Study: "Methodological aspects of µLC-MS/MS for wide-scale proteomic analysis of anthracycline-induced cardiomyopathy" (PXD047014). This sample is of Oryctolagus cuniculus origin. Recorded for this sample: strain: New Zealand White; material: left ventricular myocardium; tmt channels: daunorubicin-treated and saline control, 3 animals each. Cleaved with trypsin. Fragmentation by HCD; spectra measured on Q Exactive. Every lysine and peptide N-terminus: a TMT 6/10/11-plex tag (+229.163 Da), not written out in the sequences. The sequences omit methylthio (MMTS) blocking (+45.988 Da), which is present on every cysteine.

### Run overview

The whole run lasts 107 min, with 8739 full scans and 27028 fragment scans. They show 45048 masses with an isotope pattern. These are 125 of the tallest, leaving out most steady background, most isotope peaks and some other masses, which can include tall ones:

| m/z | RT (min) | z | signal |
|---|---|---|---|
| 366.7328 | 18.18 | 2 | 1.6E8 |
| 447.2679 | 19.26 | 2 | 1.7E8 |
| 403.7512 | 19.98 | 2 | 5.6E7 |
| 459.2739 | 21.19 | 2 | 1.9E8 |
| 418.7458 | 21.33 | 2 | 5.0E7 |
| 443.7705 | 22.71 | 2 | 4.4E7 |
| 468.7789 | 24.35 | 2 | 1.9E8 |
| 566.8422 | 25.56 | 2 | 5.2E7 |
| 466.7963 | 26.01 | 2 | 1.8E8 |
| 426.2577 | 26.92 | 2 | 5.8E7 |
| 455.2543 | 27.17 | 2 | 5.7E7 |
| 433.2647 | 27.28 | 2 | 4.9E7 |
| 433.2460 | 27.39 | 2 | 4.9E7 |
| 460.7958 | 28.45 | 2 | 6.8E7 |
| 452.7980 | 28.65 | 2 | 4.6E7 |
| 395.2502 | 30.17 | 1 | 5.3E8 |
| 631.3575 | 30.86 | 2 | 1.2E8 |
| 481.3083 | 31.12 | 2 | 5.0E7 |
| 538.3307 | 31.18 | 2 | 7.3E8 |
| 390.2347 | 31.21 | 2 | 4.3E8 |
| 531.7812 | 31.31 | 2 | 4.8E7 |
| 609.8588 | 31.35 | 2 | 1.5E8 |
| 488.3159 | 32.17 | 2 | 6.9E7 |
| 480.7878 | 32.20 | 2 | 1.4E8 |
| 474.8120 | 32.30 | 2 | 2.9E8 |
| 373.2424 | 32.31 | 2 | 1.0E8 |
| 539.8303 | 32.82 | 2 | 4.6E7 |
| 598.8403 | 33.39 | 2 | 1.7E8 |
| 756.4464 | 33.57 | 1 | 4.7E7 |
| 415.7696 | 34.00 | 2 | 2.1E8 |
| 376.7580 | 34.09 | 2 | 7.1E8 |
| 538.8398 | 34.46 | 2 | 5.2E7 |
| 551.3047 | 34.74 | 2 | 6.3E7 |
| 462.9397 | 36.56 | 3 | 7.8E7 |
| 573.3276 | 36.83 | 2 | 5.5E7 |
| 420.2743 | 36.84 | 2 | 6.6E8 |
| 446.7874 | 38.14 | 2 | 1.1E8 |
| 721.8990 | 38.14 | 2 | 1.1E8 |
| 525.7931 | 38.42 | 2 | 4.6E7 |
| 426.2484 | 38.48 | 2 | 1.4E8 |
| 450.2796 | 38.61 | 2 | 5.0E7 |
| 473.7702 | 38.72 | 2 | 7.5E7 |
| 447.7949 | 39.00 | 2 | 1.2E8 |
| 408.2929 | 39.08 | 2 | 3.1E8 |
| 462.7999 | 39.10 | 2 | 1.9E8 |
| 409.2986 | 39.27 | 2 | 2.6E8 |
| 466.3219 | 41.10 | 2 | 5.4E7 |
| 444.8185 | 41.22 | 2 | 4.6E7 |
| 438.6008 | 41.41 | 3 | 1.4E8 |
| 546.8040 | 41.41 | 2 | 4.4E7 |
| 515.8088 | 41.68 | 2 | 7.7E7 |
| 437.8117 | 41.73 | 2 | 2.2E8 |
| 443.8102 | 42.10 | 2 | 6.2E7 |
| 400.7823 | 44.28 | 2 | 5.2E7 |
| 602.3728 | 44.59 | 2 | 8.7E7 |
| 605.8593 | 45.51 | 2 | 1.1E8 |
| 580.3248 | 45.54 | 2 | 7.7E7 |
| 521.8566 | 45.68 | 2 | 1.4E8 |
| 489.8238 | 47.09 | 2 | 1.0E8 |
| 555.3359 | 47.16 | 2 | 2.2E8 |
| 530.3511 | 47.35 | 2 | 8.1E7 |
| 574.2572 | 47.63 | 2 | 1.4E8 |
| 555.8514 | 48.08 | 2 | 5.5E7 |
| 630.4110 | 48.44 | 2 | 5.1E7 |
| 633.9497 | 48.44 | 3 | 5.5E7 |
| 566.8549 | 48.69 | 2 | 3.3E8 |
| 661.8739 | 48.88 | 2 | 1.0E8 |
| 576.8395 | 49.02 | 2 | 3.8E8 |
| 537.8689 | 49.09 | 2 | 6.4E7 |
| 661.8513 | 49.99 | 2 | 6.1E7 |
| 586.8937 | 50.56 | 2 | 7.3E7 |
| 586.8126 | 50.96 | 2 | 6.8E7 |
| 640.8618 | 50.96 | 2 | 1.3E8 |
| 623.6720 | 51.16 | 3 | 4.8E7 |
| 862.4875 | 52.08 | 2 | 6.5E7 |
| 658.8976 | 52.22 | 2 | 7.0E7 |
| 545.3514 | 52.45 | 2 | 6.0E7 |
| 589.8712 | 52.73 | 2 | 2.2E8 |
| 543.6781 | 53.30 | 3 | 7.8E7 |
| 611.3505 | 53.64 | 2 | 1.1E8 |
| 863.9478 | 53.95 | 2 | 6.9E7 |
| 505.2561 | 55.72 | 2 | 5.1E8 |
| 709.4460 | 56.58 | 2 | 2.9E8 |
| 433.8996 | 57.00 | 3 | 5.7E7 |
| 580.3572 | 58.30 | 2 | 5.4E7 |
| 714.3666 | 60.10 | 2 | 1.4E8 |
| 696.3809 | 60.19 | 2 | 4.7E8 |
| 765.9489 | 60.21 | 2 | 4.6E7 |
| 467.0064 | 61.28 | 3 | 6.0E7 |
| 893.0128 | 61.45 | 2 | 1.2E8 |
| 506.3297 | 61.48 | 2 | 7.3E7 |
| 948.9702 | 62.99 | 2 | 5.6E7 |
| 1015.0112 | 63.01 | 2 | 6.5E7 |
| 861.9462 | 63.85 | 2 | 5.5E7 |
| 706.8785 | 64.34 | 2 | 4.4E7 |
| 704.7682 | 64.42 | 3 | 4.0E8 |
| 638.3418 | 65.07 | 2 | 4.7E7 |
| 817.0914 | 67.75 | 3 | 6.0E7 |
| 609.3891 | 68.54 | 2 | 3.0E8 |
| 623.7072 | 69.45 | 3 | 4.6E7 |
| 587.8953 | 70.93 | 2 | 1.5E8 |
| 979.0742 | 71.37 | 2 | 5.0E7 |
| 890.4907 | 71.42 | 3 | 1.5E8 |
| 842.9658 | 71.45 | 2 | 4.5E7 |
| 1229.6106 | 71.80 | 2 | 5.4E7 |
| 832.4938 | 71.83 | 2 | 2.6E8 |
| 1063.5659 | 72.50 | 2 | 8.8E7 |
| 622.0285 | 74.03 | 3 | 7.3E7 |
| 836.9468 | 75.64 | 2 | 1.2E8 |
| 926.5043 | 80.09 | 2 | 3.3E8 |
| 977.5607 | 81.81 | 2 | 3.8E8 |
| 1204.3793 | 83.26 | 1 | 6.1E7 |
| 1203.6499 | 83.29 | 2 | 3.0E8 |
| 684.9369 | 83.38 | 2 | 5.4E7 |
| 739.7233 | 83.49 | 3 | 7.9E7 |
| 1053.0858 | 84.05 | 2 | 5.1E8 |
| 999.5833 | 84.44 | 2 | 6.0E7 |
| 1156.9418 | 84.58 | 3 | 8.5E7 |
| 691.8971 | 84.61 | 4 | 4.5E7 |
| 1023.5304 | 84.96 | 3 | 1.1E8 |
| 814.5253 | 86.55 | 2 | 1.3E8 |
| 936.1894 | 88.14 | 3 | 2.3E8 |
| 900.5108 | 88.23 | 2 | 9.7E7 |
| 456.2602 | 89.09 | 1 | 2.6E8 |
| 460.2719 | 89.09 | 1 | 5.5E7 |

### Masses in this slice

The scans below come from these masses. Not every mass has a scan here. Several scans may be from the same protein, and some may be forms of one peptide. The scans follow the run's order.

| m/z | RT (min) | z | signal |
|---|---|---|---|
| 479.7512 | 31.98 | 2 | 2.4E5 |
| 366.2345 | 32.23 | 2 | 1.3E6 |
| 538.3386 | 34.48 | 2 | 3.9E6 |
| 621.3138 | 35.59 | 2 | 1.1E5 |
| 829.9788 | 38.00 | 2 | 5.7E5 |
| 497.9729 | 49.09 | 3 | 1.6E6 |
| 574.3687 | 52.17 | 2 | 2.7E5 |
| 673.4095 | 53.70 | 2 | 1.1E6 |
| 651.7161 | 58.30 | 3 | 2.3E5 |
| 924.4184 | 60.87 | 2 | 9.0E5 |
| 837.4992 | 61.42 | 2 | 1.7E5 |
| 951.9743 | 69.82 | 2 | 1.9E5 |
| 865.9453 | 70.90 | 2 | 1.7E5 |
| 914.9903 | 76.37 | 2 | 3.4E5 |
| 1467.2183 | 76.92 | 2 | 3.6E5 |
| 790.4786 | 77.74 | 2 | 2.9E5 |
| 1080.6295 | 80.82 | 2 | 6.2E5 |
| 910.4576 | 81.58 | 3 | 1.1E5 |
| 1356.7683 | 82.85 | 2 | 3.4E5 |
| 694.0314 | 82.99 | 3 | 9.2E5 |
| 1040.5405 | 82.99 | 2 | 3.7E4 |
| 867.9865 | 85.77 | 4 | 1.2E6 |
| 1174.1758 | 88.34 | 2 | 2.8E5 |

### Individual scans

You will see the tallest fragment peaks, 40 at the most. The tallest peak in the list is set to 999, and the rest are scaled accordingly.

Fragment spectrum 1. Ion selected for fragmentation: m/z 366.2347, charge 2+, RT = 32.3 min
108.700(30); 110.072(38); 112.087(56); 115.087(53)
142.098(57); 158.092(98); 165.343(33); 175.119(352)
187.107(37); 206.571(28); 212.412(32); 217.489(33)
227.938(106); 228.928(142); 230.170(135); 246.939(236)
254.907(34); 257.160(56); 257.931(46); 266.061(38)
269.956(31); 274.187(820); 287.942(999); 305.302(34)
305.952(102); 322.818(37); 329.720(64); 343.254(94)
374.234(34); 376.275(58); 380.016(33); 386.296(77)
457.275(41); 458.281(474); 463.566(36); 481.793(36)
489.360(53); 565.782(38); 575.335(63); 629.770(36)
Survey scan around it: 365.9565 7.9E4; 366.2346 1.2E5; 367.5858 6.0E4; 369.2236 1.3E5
Leading candidate: none found

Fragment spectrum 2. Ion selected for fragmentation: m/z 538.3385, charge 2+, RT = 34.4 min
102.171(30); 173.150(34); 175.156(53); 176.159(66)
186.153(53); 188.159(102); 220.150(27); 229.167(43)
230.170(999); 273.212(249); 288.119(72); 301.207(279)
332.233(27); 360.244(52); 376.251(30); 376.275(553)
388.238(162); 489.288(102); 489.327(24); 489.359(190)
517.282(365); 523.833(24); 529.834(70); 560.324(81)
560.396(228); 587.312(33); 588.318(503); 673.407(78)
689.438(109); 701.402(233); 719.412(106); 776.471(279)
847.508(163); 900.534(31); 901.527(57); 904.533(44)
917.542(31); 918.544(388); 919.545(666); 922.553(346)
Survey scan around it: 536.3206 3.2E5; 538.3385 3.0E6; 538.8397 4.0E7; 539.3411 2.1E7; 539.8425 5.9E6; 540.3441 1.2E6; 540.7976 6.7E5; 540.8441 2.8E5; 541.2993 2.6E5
Leading candidate: unknown

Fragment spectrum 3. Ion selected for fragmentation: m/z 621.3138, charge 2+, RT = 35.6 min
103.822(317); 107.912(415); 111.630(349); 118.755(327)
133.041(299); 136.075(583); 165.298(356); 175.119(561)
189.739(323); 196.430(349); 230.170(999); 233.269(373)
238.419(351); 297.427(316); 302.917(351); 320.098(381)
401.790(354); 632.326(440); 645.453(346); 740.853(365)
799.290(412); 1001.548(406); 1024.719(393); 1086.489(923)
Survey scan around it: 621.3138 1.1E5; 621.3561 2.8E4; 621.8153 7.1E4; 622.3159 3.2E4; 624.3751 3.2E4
Leading candidate: unassigned

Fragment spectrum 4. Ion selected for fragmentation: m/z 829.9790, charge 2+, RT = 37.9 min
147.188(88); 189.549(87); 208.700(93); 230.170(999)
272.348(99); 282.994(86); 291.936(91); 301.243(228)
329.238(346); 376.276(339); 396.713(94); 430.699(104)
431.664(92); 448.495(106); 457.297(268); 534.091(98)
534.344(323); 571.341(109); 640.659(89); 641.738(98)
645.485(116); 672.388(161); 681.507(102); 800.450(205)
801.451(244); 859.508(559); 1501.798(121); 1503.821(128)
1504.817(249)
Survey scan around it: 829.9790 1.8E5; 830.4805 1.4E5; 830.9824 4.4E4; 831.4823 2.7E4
Leading candidate: VQNTQPVESAK
Confidence: 99%
From: Nucleobindin 2 (NUCB2, A0A5F9CZD4)
Matched peaks: cleaved tag (230.170); a1 (301.243); b1 (329.238); y1 (376.276); b2 (457.297); y3 (534.344); b3 (571.341); b4 (672.388); b5 (800.450); y6 (859.508)

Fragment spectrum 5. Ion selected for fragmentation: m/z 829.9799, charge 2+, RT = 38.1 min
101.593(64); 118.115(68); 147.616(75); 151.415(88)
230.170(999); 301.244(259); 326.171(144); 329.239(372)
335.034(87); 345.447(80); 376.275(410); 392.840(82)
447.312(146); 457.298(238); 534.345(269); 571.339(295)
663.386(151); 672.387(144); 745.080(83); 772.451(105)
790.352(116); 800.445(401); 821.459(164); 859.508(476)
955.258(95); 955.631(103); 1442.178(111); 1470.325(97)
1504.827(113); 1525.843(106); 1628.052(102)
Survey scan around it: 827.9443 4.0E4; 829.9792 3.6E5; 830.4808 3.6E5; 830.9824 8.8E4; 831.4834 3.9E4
Same precursor as scan 4 and at about the same time. Recurring here: scan 4's b1, b2, b3, b4, b5, y1, y3 and y6.
Leading candidate: VQNTQPVESAK
Confidence: 99%
From: Nucleobindin 2 (NUCB2, A0A5F9CZD4)
Matched peaks: cleaved tag (230.170); a1 (301.244); internal-PVE (326.171); b1 (329.239); y1 (376.275); y2 (447.312); b2 (457.298); y3 (534.345); b3 (571.339); y4 (663.386); b4 (672.387); a5 (772.451); b5 (800.445); precursor-NH3++ (821.459); y6 (859.508)

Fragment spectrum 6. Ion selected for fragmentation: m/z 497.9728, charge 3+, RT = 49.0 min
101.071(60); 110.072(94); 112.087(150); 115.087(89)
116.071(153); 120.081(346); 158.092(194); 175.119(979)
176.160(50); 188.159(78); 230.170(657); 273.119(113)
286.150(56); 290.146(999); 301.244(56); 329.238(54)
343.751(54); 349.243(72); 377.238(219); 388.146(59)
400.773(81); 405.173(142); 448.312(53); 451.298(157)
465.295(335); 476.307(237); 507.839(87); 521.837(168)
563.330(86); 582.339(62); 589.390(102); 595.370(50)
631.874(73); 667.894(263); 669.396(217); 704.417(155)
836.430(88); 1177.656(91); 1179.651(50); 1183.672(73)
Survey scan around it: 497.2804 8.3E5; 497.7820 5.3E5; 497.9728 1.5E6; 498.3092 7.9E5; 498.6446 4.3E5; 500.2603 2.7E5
Leading candidate: VKNELFQR
Confidence: 99%
From: Hydroxyacyl-coenzyme A dehydrogenase, mitochondrial (HADH, A0A5F9CYQ8)
Matched peaks: immonium Q (101.071); immonium R-NH3 (112.087); immonium F (120.081); y1-NH3 (158.092); y1 (175.119); cleaved tag (230.170); y2-NH3 (286.150); a1 (301.244); b1 (329.238); b2++ (343.751); b3++ (400.773); b4++ (465.295); b5++ (521.837); y4 (563.330); y7++ (582.339); b6++ (595.370)

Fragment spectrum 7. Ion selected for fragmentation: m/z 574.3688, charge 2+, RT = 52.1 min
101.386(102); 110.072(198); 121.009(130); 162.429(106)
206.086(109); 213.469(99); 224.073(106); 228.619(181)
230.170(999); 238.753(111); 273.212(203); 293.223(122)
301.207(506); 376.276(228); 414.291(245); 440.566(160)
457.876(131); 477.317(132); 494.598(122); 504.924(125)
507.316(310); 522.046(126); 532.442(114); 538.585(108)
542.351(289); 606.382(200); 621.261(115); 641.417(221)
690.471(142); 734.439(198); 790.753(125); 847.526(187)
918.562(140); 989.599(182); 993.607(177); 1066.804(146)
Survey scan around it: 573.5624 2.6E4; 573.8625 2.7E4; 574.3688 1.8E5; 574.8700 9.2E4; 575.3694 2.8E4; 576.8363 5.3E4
Leading candidate: ALGAMVK
Confidence: 70%
Alternative assignments: ALGAVMK [20%]
From: Stalled ribosome sensor GCN1 (GCN1, G1SPJ5), if the peptide is right
Matched peaks (top candidate): cleaved tag (230.170); a1 (273.212); b1 (301.207); y1 (376.276); b2 (414.291); b4 (542.351); y3 (606.382); y5 (734.439); y6 (847.526)

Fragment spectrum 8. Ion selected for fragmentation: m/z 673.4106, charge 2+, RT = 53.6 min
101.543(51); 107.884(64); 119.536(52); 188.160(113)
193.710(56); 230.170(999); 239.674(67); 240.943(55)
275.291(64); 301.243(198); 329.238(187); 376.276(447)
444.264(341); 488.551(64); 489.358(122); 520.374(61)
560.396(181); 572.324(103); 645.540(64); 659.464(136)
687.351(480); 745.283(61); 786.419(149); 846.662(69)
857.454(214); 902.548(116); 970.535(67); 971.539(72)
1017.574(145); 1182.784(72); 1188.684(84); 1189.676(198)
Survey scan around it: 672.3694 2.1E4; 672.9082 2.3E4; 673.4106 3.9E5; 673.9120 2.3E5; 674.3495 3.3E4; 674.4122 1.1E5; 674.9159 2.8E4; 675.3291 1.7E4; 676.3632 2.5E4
Leading candidate: VDGADVALK
Confidence: 99%
From: Protein transport protein Sec31A (SEC31A, U3KNE3)
Matched peaks: cleaved tag (230.170); a1 (301.243); b1 (329.238); y1 (376.276); b2 (444.264); y2 (489.358); y3 (560.396); b4 (572.324); y4 (659.464); b5 (687.351); b6 (786.419); b7 (857.454); y7 (902.548); b8 (970.535); b8 isotope (971.539); y8 (1017.574)

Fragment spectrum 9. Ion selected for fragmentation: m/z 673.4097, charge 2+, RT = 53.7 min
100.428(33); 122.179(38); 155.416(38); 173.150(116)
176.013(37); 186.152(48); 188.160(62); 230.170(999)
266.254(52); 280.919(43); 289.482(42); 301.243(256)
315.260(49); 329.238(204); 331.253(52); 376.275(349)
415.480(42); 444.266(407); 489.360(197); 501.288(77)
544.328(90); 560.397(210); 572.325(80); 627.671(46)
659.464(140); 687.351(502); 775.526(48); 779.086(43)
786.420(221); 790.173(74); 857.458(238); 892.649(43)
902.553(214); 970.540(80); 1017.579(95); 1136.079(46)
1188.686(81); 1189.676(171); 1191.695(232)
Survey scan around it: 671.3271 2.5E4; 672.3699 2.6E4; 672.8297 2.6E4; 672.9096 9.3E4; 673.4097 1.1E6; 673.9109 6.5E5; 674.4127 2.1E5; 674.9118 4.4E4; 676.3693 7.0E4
The same precursor as scan 8 and at about the same time. The peaks in common include that scan's b7, b8, y1, y2, y3, y4, y7 and y8.
Leading candidate: VDGADVALK
Confidence: 99%
From: Protein transport protein Sec31A (SEC31A, U3KNE3)
Matched peaks: cleaved tag (230.170); a1 (301.243); b1 (329.238); y1 (376.275); b2 (444.266); y2 (489.360); b3 (501.288); a4 (544.328); y3 (560.397); b4 (572.325); y4 (659.464); b5 (687.351); b6 (786.420); b7 (857.458); y7 (902.553); b8 (970.540); y8 (1017.579)

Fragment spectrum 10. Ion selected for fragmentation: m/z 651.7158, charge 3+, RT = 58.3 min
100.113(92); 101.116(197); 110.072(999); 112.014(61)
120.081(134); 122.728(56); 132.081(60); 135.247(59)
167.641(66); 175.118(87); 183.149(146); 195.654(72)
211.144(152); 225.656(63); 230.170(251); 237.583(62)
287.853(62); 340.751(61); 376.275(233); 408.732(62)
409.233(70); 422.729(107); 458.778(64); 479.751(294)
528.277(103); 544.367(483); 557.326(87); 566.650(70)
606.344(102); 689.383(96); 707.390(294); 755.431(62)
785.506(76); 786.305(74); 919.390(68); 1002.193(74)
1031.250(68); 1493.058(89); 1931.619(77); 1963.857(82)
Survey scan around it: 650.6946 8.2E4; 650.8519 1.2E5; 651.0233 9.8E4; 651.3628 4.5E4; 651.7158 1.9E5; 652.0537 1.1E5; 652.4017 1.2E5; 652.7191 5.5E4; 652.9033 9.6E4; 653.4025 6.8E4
Leading candidate: QTFTHNPLLQPAK
Confidence: 99%
From: OXA1L mitochondrial inner membrane protein (OXA1L, G1SDX2)
Matched peaks: immonium H (110.072); immonium F (120.081); internal-PL-CO (183.149); internal-PL (211.144); cleaved tag (230.170); y1 (376.275); b5++ (422.729); b6++ (479.751); b7++ (528.277); y3 (544.367); b3 (606.344); b4-H2O (689.383); b4 (707.390); y5 (785.506)

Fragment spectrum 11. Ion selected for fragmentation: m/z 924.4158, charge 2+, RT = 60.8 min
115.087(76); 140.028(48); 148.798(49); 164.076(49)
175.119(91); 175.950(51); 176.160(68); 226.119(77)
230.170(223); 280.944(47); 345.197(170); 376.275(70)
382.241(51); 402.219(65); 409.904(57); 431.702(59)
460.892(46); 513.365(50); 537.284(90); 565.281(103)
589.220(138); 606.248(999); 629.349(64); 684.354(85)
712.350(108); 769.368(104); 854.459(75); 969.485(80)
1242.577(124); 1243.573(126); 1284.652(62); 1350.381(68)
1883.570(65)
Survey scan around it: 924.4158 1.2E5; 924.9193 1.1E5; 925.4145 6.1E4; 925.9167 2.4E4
Leading candidate: DGYFGLSASDPQGCR
Confidence: 99%
From: Laminin subunit beta 2 (LAMB2, G1SN83)
Matched peaks: y1 (175.119); internal-PQ (226.119); cleaved tag (230.170); b1 (345.197); b2 (402.219); a3 (537.284); b3 (565.281); y5-NH3 (589.220); y5 (606.248); a4 (684.354); b4 (712.350); b5 (769.368); b7 (969.485); b10 (1242.577); b10 isotope (1243.573)

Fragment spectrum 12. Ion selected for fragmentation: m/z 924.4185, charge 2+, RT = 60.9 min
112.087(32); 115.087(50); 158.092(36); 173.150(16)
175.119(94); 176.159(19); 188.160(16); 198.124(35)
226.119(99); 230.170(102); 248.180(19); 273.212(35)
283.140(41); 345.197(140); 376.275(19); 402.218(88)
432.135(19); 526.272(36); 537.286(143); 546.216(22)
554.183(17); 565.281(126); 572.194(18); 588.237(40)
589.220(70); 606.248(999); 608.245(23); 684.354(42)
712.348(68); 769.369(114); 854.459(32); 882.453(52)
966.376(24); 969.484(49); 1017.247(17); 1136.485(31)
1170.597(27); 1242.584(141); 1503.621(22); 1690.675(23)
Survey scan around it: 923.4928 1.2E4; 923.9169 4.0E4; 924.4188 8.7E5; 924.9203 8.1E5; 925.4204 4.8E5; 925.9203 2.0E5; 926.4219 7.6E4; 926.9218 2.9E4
The same precursor as scan 11 and at about the same time. The peaks in common include that scan's b2, b3, b4, b5, b7, b10, y1 and y5.
Leading candidate: DGYFGLSASDPQGCR
Confidence: 99%
From: Laminin subunit beta 2 (LAMB2, G1SN83)
Matched peaks: immonium R-NH3 (112.087); y1-NH3 (158.092); y1 (175.119); internal-PQ-CO (198.124); internal-PQ (226.119); cleaved tag (230.170); internal-PQG (283.140); b1 (345.197); b2 (402.218); internal-PQGC (432.135); a3 (537.286); b3 (565.281); y5-NH3 (589.220); y5 (606.248); a4 (684.354); b4 (712.348); b5 (769.369); a6 (854.459); b6 (882.453); y9 (966.376); b7 (969.484); y11 (1136.485); b10 (1242.584); y14 (1503.621)

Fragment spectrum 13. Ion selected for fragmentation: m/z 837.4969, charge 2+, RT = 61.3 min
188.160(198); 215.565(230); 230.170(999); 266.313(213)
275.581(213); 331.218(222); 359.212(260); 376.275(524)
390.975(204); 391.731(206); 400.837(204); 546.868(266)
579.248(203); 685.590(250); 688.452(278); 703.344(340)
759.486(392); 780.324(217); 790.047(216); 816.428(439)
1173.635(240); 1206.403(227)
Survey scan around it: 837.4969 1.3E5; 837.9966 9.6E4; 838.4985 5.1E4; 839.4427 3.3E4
Leading candidate: EQSELVAQALK
Confidence: 95%
From: DnaJ heat shock protein family (Hsp40) member C13 (DNAJC13, G1SDM6)
Matched peaks: cleaved tag (230.170); a1 (331.218); b1 (359.212); y1 (376.275); y4 (688.452); b4 (703.344); y5 (759.486); b5 (816.428)

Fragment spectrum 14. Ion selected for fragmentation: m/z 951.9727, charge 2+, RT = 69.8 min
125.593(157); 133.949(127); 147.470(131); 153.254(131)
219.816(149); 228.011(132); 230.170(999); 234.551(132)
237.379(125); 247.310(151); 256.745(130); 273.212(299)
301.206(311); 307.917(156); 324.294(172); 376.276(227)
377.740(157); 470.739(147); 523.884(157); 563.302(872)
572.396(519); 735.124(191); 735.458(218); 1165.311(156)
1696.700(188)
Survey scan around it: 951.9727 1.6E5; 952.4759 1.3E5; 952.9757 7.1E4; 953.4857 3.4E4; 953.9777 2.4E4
Leading candidate: AFDCPETEYPVK
Confidence: 80%
Alternative assignments: something else [20%]
From: Nardilysin (NRDC, G1U5W5), if the peptide is right
Matched peaks: cleaved tag (230.170); a1 (273.212); b1 (301.206); y1 (376.276); b3 (563.302); y3 (572.396); y4 (735.458)

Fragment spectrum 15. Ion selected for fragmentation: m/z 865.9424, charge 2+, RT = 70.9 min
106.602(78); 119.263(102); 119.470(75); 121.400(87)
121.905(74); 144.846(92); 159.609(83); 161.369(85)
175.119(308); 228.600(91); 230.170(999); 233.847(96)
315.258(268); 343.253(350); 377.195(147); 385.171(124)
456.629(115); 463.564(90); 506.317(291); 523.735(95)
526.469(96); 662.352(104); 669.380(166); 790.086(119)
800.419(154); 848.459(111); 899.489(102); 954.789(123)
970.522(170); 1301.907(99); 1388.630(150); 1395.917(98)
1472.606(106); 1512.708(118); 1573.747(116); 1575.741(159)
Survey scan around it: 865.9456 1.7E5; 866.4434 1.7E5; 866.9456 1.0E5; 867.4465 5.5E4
Leading candidate: LYYMVAPSAEAMR
Confidence: 99%
From: Pleckstrin homology-like domain family B member 1 (PHLDB1, A0A5F9DDJ2)
Matched peaks: y1 (175.119); cleaved tag (230.170); a1 (315.258); b1 (343.253); y3 (377.195); internal-PSAE (385.171); b2 (506.317); b3 (669.380); b4 (800.419); b5 (899.489); b6 (970.522); y12 (1388.630)

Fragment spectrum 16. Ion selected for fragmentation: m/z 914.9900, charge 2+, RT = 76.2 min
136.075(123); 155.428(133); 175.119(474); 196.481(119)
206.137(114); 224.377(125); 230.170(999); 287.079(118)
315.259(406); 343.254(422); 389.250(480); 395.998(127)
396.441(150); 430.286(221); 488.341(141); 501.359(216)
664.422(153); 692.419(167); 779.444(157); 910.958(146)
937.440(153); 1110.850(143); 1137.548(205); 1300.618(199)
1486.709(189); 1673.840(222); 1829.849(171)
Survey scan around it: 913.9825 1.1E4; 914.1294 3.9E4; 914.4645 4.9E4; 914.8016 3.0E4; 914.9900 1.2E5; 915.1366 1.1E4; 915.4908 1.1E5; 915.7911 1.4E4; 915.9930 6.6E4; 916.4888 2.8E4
Leading candidate: ISVYSIMGGSTDTLR
Confidence: 99%
From: Protein transport protein Sec31A (SEC31A, U3KNE3)
Matched peaks: immonium Y (136.075); y1 (175.119); cleaved tag (230.170); a1 (315.259); b1 (343.254); y3 (389.250); b2 (430.286); a3 (501.359); a4 (664.422); b4 (692.419); b5 (779.444); y9 (937.440); y11 (1137.548); y12 (1300.618); y14 (1486.709)

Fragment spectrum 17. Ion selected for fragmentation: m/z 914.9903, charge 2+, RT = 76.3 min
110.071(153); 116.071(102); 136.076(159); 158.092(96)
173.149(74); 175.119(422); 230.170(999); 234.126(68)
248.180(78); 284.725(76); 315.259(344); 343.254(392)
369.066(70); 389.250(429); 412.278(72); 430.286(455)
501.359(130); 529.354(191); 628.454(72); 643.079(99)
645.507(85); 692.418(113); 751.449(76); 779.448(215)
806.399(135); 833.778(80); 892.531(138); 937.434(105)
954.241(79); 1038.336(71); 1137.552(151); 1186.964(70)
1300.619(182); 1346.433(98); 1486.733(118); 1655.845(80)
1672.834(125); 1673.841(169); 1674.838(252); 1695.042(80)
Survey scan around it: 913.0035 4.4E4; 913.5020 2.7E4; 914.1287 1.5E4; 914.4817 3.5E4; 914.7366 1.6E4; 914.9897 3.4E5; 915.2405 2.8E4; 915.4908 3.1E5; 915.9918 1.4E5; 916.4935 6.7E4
Same precursor as scan 16 and at about the same time. Shared peaks include scan 16's b2, b4, b5, y1, y3, y9, y11 and y12.
Leading candidate: ISVYSIMGGSTDTLR
Confidence: 99%
From: Protein transport protein Sec31A (SEC31A, U3KNE3)
Matched peaks: immonium Y (136.076); y1-NH3 (158.092); y1 (175.119); cleaved tag (230.170); a1 (315.259); b1 (343.254); y3 (389.250); b2-H2O (412.278); b2 (430.286); a3 (501.359); b3 (529.354); b4 (692.418); a5 (751.449); b5 (779.448); y8 (806.399); b6 (892.531); y9 (937.434); y11 (1137.552); y12 (1300.619)

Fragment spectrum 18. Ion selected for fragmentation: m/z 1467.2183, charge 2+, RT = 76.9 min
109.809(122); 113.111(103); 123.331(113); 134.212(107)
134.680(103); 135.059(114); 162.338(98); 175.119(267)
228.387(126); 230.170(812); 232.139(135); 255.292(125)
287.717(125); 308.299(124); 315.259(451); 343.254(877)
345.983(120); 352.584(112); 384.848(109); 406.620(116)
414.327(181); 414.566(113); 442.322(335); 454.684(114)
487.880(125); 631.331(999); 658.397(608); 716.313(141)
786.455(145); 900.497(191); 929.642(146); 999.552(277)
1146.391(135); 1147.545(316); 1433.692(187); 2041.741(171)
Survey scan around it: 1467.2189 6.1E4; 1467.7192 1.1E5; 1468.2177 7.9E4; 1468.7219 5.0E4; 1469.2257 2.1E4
Leading candidate: LVTDQNVSDNWGIDSGAVSDWNVGR
Confidence: 90%
From: Low molecular weight phosphotyrosine protein phosphatase (ACP1, A0A5F9CF38)
Matched peaks: y1 (175.119); cleaved tag (230.170); y2 (232.139); a1 (315.259); b1 (343.254); a2 (414.327); b2 (442.322); y5 (631.331); b4 (658.397); b5 (786.455); b6 (900.497); y11 (1147.545)

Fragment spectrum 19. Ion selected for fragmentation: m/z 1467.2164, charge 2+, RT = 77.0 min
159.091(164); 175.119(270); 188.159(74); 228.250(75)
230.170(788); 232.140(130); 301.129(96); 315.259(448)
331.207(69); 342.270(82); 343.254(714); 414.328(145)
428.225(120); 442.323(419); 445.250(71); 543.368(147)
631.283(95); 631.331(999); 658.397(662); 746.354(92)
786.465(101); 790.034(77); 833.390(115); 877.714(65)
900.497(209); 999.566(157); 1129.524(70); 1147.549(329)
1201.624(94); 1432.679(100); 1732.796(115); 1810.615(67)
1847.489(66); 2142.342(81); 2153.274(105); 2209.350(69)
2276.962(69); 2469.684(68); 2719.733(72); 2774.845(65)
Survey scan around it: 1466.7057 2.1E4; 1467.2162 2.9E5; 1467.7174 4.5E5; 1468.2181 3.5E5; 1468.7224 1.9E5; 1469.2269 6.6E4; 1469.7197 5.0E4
The same precursor as scan 18 and at about the same time. The peaks in common include scan 18's b1, b2, b4, b6, y1, y2, y5 and y11.
Leading candidate: LVTDQNVSDNWGIDSGAVSDWNVGR
Confidence: 99%
From: Low molecular weight phosphotyrosine protein phosphatase (ACP1, A0A5F9CF38)
Matched peaks: immonium W (159.091); y1 (175.119); cleaved tag (230.170); y2 (232.140); internal-NW (301.129); a1 (315.259); y3 (331.207); b1 (343.254); a2 (414.328); y4-NH3 (428.225); b2 (442.323); y4 (445.250); b3 (543.368); y5 (631.331); b4 (658.397); y6 (746.354); y7 (833.390); b6 (900.497); b7 (999.566); y11 (1147.549); b9 (1201.624); y14 (1432.679); y16 (1732.796)

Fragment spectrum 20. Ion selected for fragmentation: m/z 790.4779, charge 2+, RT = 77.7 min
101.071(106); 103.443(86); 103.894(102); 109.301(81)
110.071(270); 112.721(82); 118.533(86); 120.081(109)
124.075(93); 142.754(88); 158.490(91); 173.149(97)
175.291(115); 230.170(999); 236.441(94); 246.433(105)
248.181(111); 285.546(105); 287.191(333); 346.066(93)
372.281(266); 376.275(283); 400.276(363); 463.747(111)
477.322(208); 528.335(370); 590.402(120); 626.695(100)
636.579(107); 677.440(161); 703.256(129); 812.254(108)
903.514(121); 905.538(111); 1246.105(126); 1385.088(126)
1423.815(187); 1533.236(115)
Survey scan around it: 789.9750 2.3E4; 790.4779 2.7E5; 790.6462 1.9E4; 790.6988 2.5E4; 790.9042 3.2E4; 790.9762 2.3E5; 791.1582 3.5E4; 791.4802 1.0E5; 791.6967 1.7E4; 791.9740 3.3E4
Leading candidate: GIQFDLSLTK
Confidence: 99%
From: Large ribosomal subunit protein bL19m (MRPL19, G1SFZ2)
Matched peaks: immonium Q (101.071); immonium F (120.081); cleaved tag (230.170); b1 (287.191); a2 (372.281); y1 (376.275); b2 (400.276); y2 (477.322); b3 (528.335); y3 (590.402); y4 (677.440); b6 (903.514); y6 (905.538)

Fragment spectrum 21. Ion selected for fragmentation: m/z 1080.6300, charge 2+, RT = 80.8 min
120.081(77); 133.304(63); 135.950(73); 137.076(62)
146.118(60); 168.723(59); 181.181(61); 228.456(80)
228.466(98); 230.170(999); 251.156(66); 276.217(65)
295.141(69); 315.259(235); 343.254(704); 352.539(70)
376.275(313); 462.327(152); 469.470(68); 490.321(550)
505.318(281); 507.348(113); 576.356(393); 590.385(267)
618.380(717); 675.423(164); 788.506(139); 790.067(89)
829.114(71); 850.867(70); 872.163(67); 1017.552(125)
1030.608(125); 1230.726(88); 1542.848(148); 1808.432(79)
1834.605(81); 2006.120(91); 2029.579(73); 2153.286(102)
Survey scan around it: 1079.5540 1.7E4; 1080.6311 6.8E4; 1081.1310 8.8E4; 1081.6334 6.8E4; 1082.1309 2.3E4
Leading candidate: LFQPSQSLNQLVAEK
Confidence: 99%
From: Hydroxyacyl-coenzyme A dehydrogenase, mitochondrial (HADH, A0A5F9CYQ8)
Matched peaks: immonium F (120.081); cleaved tag (230.170); a1 (315.259); b1 (343.254); y1 (376.275); a2 (462.327); b2 (490.321); y2 (505.318); y3 (576.356); a3 (590.385); b3 (618.380); y4 (675.423); y5 (788.506); b7 (1017.552); y7 (1030.608); y9 (1230.726)

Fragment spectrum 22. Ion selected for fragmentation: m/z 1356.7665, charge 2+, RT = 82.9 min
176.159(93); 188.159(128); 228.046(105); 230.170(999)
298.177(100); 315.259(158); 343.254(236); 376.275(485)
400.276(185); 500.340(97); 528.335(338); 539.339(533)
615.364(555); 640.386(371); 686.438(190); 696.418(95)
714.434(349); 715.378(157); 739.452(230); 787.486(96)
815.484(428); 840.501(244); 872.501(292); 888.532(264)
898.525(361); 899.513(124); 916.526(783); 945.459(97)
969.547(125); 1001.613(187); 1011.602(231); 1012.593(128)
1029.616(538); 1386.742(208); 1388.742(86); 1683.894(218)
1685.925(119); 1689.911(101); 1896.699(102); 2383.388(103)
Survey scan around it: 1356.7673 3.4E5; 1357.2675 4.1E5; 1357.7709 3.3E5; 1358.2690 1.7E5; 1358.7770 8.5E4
Leading candidate: LGQSVTTIPTVGFNVETVTYK
Confidence: 99%
From: ADP-ribosylation factor 6 (ARF6, G1SFX7)
Matched peaks: cleaved tag (230.170); internal-PTV (298.177); a1 (315.259); b1 (343.254); y1 (376.275); b2 (400.276); a3 (500.340); b3 (528.335); y2 (539.339); b4 (615.364); y3 (640.386); a5 (686.438); b5-H2O (696.418); b5 (714.434); y4 (739.452); a6 (787.486); b6 (815.484); y5 (840.501); a7 (888.532); b7-H2O (898.525); b7-NH3 (899.513); b7 (916.526); y6 (969.547); a8 (1001.613); b8-H2O (1011.602); b8-NH3 (1012.593); b8 (1029.616); y10 (1386.742); y13 (1683.894)

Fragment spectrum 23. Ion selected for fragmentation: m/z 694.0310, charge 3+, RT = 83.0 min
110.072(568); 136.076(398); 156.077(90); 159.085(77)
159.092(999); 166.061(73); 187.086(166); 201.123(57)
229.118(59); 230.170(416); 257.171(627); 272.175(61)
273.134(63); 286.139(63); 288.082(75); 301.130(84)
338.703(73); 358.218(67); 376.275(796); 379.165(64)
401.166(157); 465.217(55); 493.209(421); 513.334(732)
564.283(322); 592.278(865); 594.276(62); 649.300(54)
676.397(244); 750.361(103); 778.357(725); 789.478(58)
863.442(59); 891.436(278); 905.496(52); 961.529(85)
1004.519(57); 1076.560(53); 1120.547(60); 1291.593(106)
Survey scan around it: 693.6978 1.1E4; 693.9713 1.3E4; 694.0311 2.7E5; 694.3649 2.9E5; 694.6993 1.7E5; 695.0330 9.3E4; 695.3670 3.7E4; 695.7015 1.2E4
Leading candidate: CNVWILDGDLYHK
Confidence: 99%
From: Dynein light intermediate chain (DYNC1LI2, G1SM56)
Matched peaks: immonium H (110.072); immonium Y (136.076); immonium W (159.092); internal-LD-CO (201.123); internal-LD (229.118); cleaved tag (230.170); y2++ (257.171); internal-YH-CO (273.134); internal-LDG (286.139); internal-DGD (288.082); internal-YH (301.130); y3++ (338.703); y1 (376.275); b1 (379.165); internal-LDGD (401.166); a2 (465.217); b2 (493.209); y2 (513.334); a3 (564.283); b3 (592.278); y3 (676.397); a4 (750.361); b4 (778.357); y4 (789.478); a5 (863.442); b5 (891.436); y6 (961.529); b6 (1004.519); y7 (1076.560); b9 (1291.593)

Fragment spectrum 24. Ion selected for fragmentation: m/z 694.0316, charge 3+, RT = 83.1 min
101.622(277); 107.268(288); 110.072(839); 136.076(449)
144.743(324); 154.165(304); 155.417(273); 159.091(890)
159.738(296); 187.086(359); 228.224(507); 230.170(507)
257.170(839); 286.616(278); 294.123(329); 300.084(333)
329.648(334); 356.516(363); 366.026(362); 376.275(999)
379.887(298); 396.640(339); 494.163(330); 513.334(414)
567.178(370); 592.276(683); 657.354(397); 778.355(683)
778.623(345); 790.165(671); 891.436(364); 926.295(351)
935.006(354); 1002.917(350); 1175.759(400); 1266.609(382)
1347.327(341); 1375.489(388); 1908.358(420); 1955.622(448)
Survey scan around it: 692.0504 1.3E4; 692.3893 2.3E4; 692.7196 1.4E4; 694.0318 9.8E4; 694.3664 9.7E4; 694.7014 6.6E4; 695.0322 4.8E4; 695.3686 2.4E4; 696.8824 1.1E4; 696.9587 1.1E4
The same precursor as scan 23 and at about the same time. Shared peaks include scan 23's b3, b4, b5, y1, y2 and y2++.
Leading candidate: CNVWILDGDLYHK
Confidence: 90%
From: Dynein light intermediate chain (DYNC1LI2, G1SM56)
Matched peaks: immonium H (110.072); immonium Y (136.076); immonium W (159.091); cleaved tag (230.170); y2++ (257.170); y1 (376.275); y2 (513.334); b3 (592.276); b4 (778.355); b5 (891.436)

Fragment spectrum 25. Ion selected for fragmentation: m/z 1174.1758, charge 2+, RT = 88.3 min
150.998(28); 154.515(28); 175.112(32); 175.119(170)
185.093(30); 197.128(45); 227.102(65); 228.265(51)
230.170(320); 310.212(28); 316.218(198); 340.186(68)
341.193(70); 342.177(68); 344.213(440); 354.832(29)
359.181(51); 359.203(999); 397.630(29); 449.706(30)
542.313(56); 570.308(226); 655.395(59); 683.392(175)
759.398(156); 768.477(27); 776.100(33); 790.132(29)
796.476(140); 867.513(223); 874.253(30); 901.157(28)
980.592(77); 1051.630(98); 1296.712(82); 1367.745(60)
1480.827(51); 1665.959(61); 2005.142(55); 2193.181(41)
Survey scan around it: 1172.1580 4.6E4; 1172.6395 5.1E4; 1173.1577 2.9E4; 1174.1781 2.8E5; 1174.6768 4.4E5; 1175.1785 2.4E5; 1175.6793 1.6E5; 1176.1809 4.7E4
Leading candidate: NPEILAIAPVLLDALTDPSR
Confidence: 99%
From: Stalled ribosome sensor GCN1 (GCN1, G1SPJ5)
Matched peaks: y1 (175.119); internal-PS (185.093); internal-PV (197.128); internal-PE (227.102); cleaved tag (230.170); internal-PVL (310.212); a1 (316.218); internal-PEI (340.186); y3-H2O (341.193); y3-NH3 (342.177); b1 (344.213); y3 (359.203); a3 (542.313); b3 (570.308); a4 (655.395); b4 (683.392); y7 (759.398); a5 (768.477); b5 (796.476); b6 (867.513); b7 (980.592); b8 (1051.630); y12 (1296.712); y13 (1367.745); y14 (1480.827)

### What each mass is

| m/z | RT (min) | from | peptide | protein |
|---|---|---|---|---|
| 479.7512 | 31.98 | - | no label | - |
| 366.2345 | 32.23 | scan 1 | no label | - |
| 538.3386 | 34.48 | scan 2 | no label | - |
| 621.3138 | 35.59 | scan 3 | no label | - |
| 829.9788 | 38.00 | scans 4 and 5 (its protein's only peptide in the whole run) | VQNTQPVESAK | NUCB2 (rests on one peptide) |
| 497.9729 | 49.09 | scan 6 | VKNELFQR | HADH |
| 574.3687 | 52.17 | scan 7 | ALGAMVK (uncertain) | GCN1, if the peptide is right |
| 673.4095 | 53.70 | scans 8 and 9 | VDGADVALK | SEC31A |
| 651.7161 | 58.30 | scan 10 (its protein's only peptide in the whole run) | QTFTHNPLLQPAK | OXA1L (rests on one peptide) |
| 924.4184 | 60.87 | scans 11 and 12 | DGYFGLSASDPQGCR | LAMB2 |
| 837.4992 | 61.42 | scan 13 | EQSELVAQALK | DNAJC13 |
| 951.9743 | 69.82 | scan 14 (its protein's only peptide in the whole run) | AFDCPETEYPVK (uncertain) | NRDC, if the peptide is right (rests on one peptide) |
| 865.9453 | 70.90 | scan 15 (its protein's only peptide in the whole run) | LYYMVAPSAEAMR | PHLDB1 (rests on one peptide) |
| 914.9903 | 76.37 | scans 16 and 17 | ISVYSIMGGSTDTLR | SEC31A |
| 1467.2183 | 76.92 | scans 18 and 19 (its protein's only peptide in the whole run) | LVTDQNVSDNWGIDSGAVSDWNVGR | ACP1 (rests on one peptide) |
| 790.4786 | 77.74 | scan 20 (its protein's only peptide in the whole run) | GIQFDLSLTK | MRPL19 (rests on one peptide) |
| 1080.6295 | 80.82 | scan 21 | LFQPSQSLNQLVAEK | HADH |
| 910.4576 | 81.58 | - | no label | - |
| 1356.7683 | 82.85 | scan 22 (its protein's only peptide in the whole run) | LGQSVTTIPTVGFNVETVTYK | ARF6 (rests on one peptide) |
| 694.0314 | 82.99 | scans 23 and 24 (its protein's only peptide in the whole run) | CNVWILDGDLYHK | DYNC1LI2 (rests on one peptide) |
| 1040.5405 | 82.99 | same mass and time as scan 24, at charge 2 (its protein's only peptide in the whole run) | CNVWILDGDLYHK | DYNC1LI2 (rests on one peptide) |
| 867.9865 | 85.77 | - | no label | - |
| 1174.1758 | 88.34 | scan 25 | NPEILAIAPVLLDALTDPSR | GCN1 |

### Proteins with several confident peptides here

- Scans 6 and 21: 2 peptides of Hydroxyacyl-coenzyme A dehydrogenase, mitochondrial (HADH, A0A5F9CYQ8). These scans cover residues 222-229 and 382-396 of its 410 residues.
- Scans 8, 9, 16 and 17: 2 peptides of Protein transport protein Sec31A (SEC31A, U3KNE3). These scans cover residues 328-342 and 510-518 of its 1263 residues.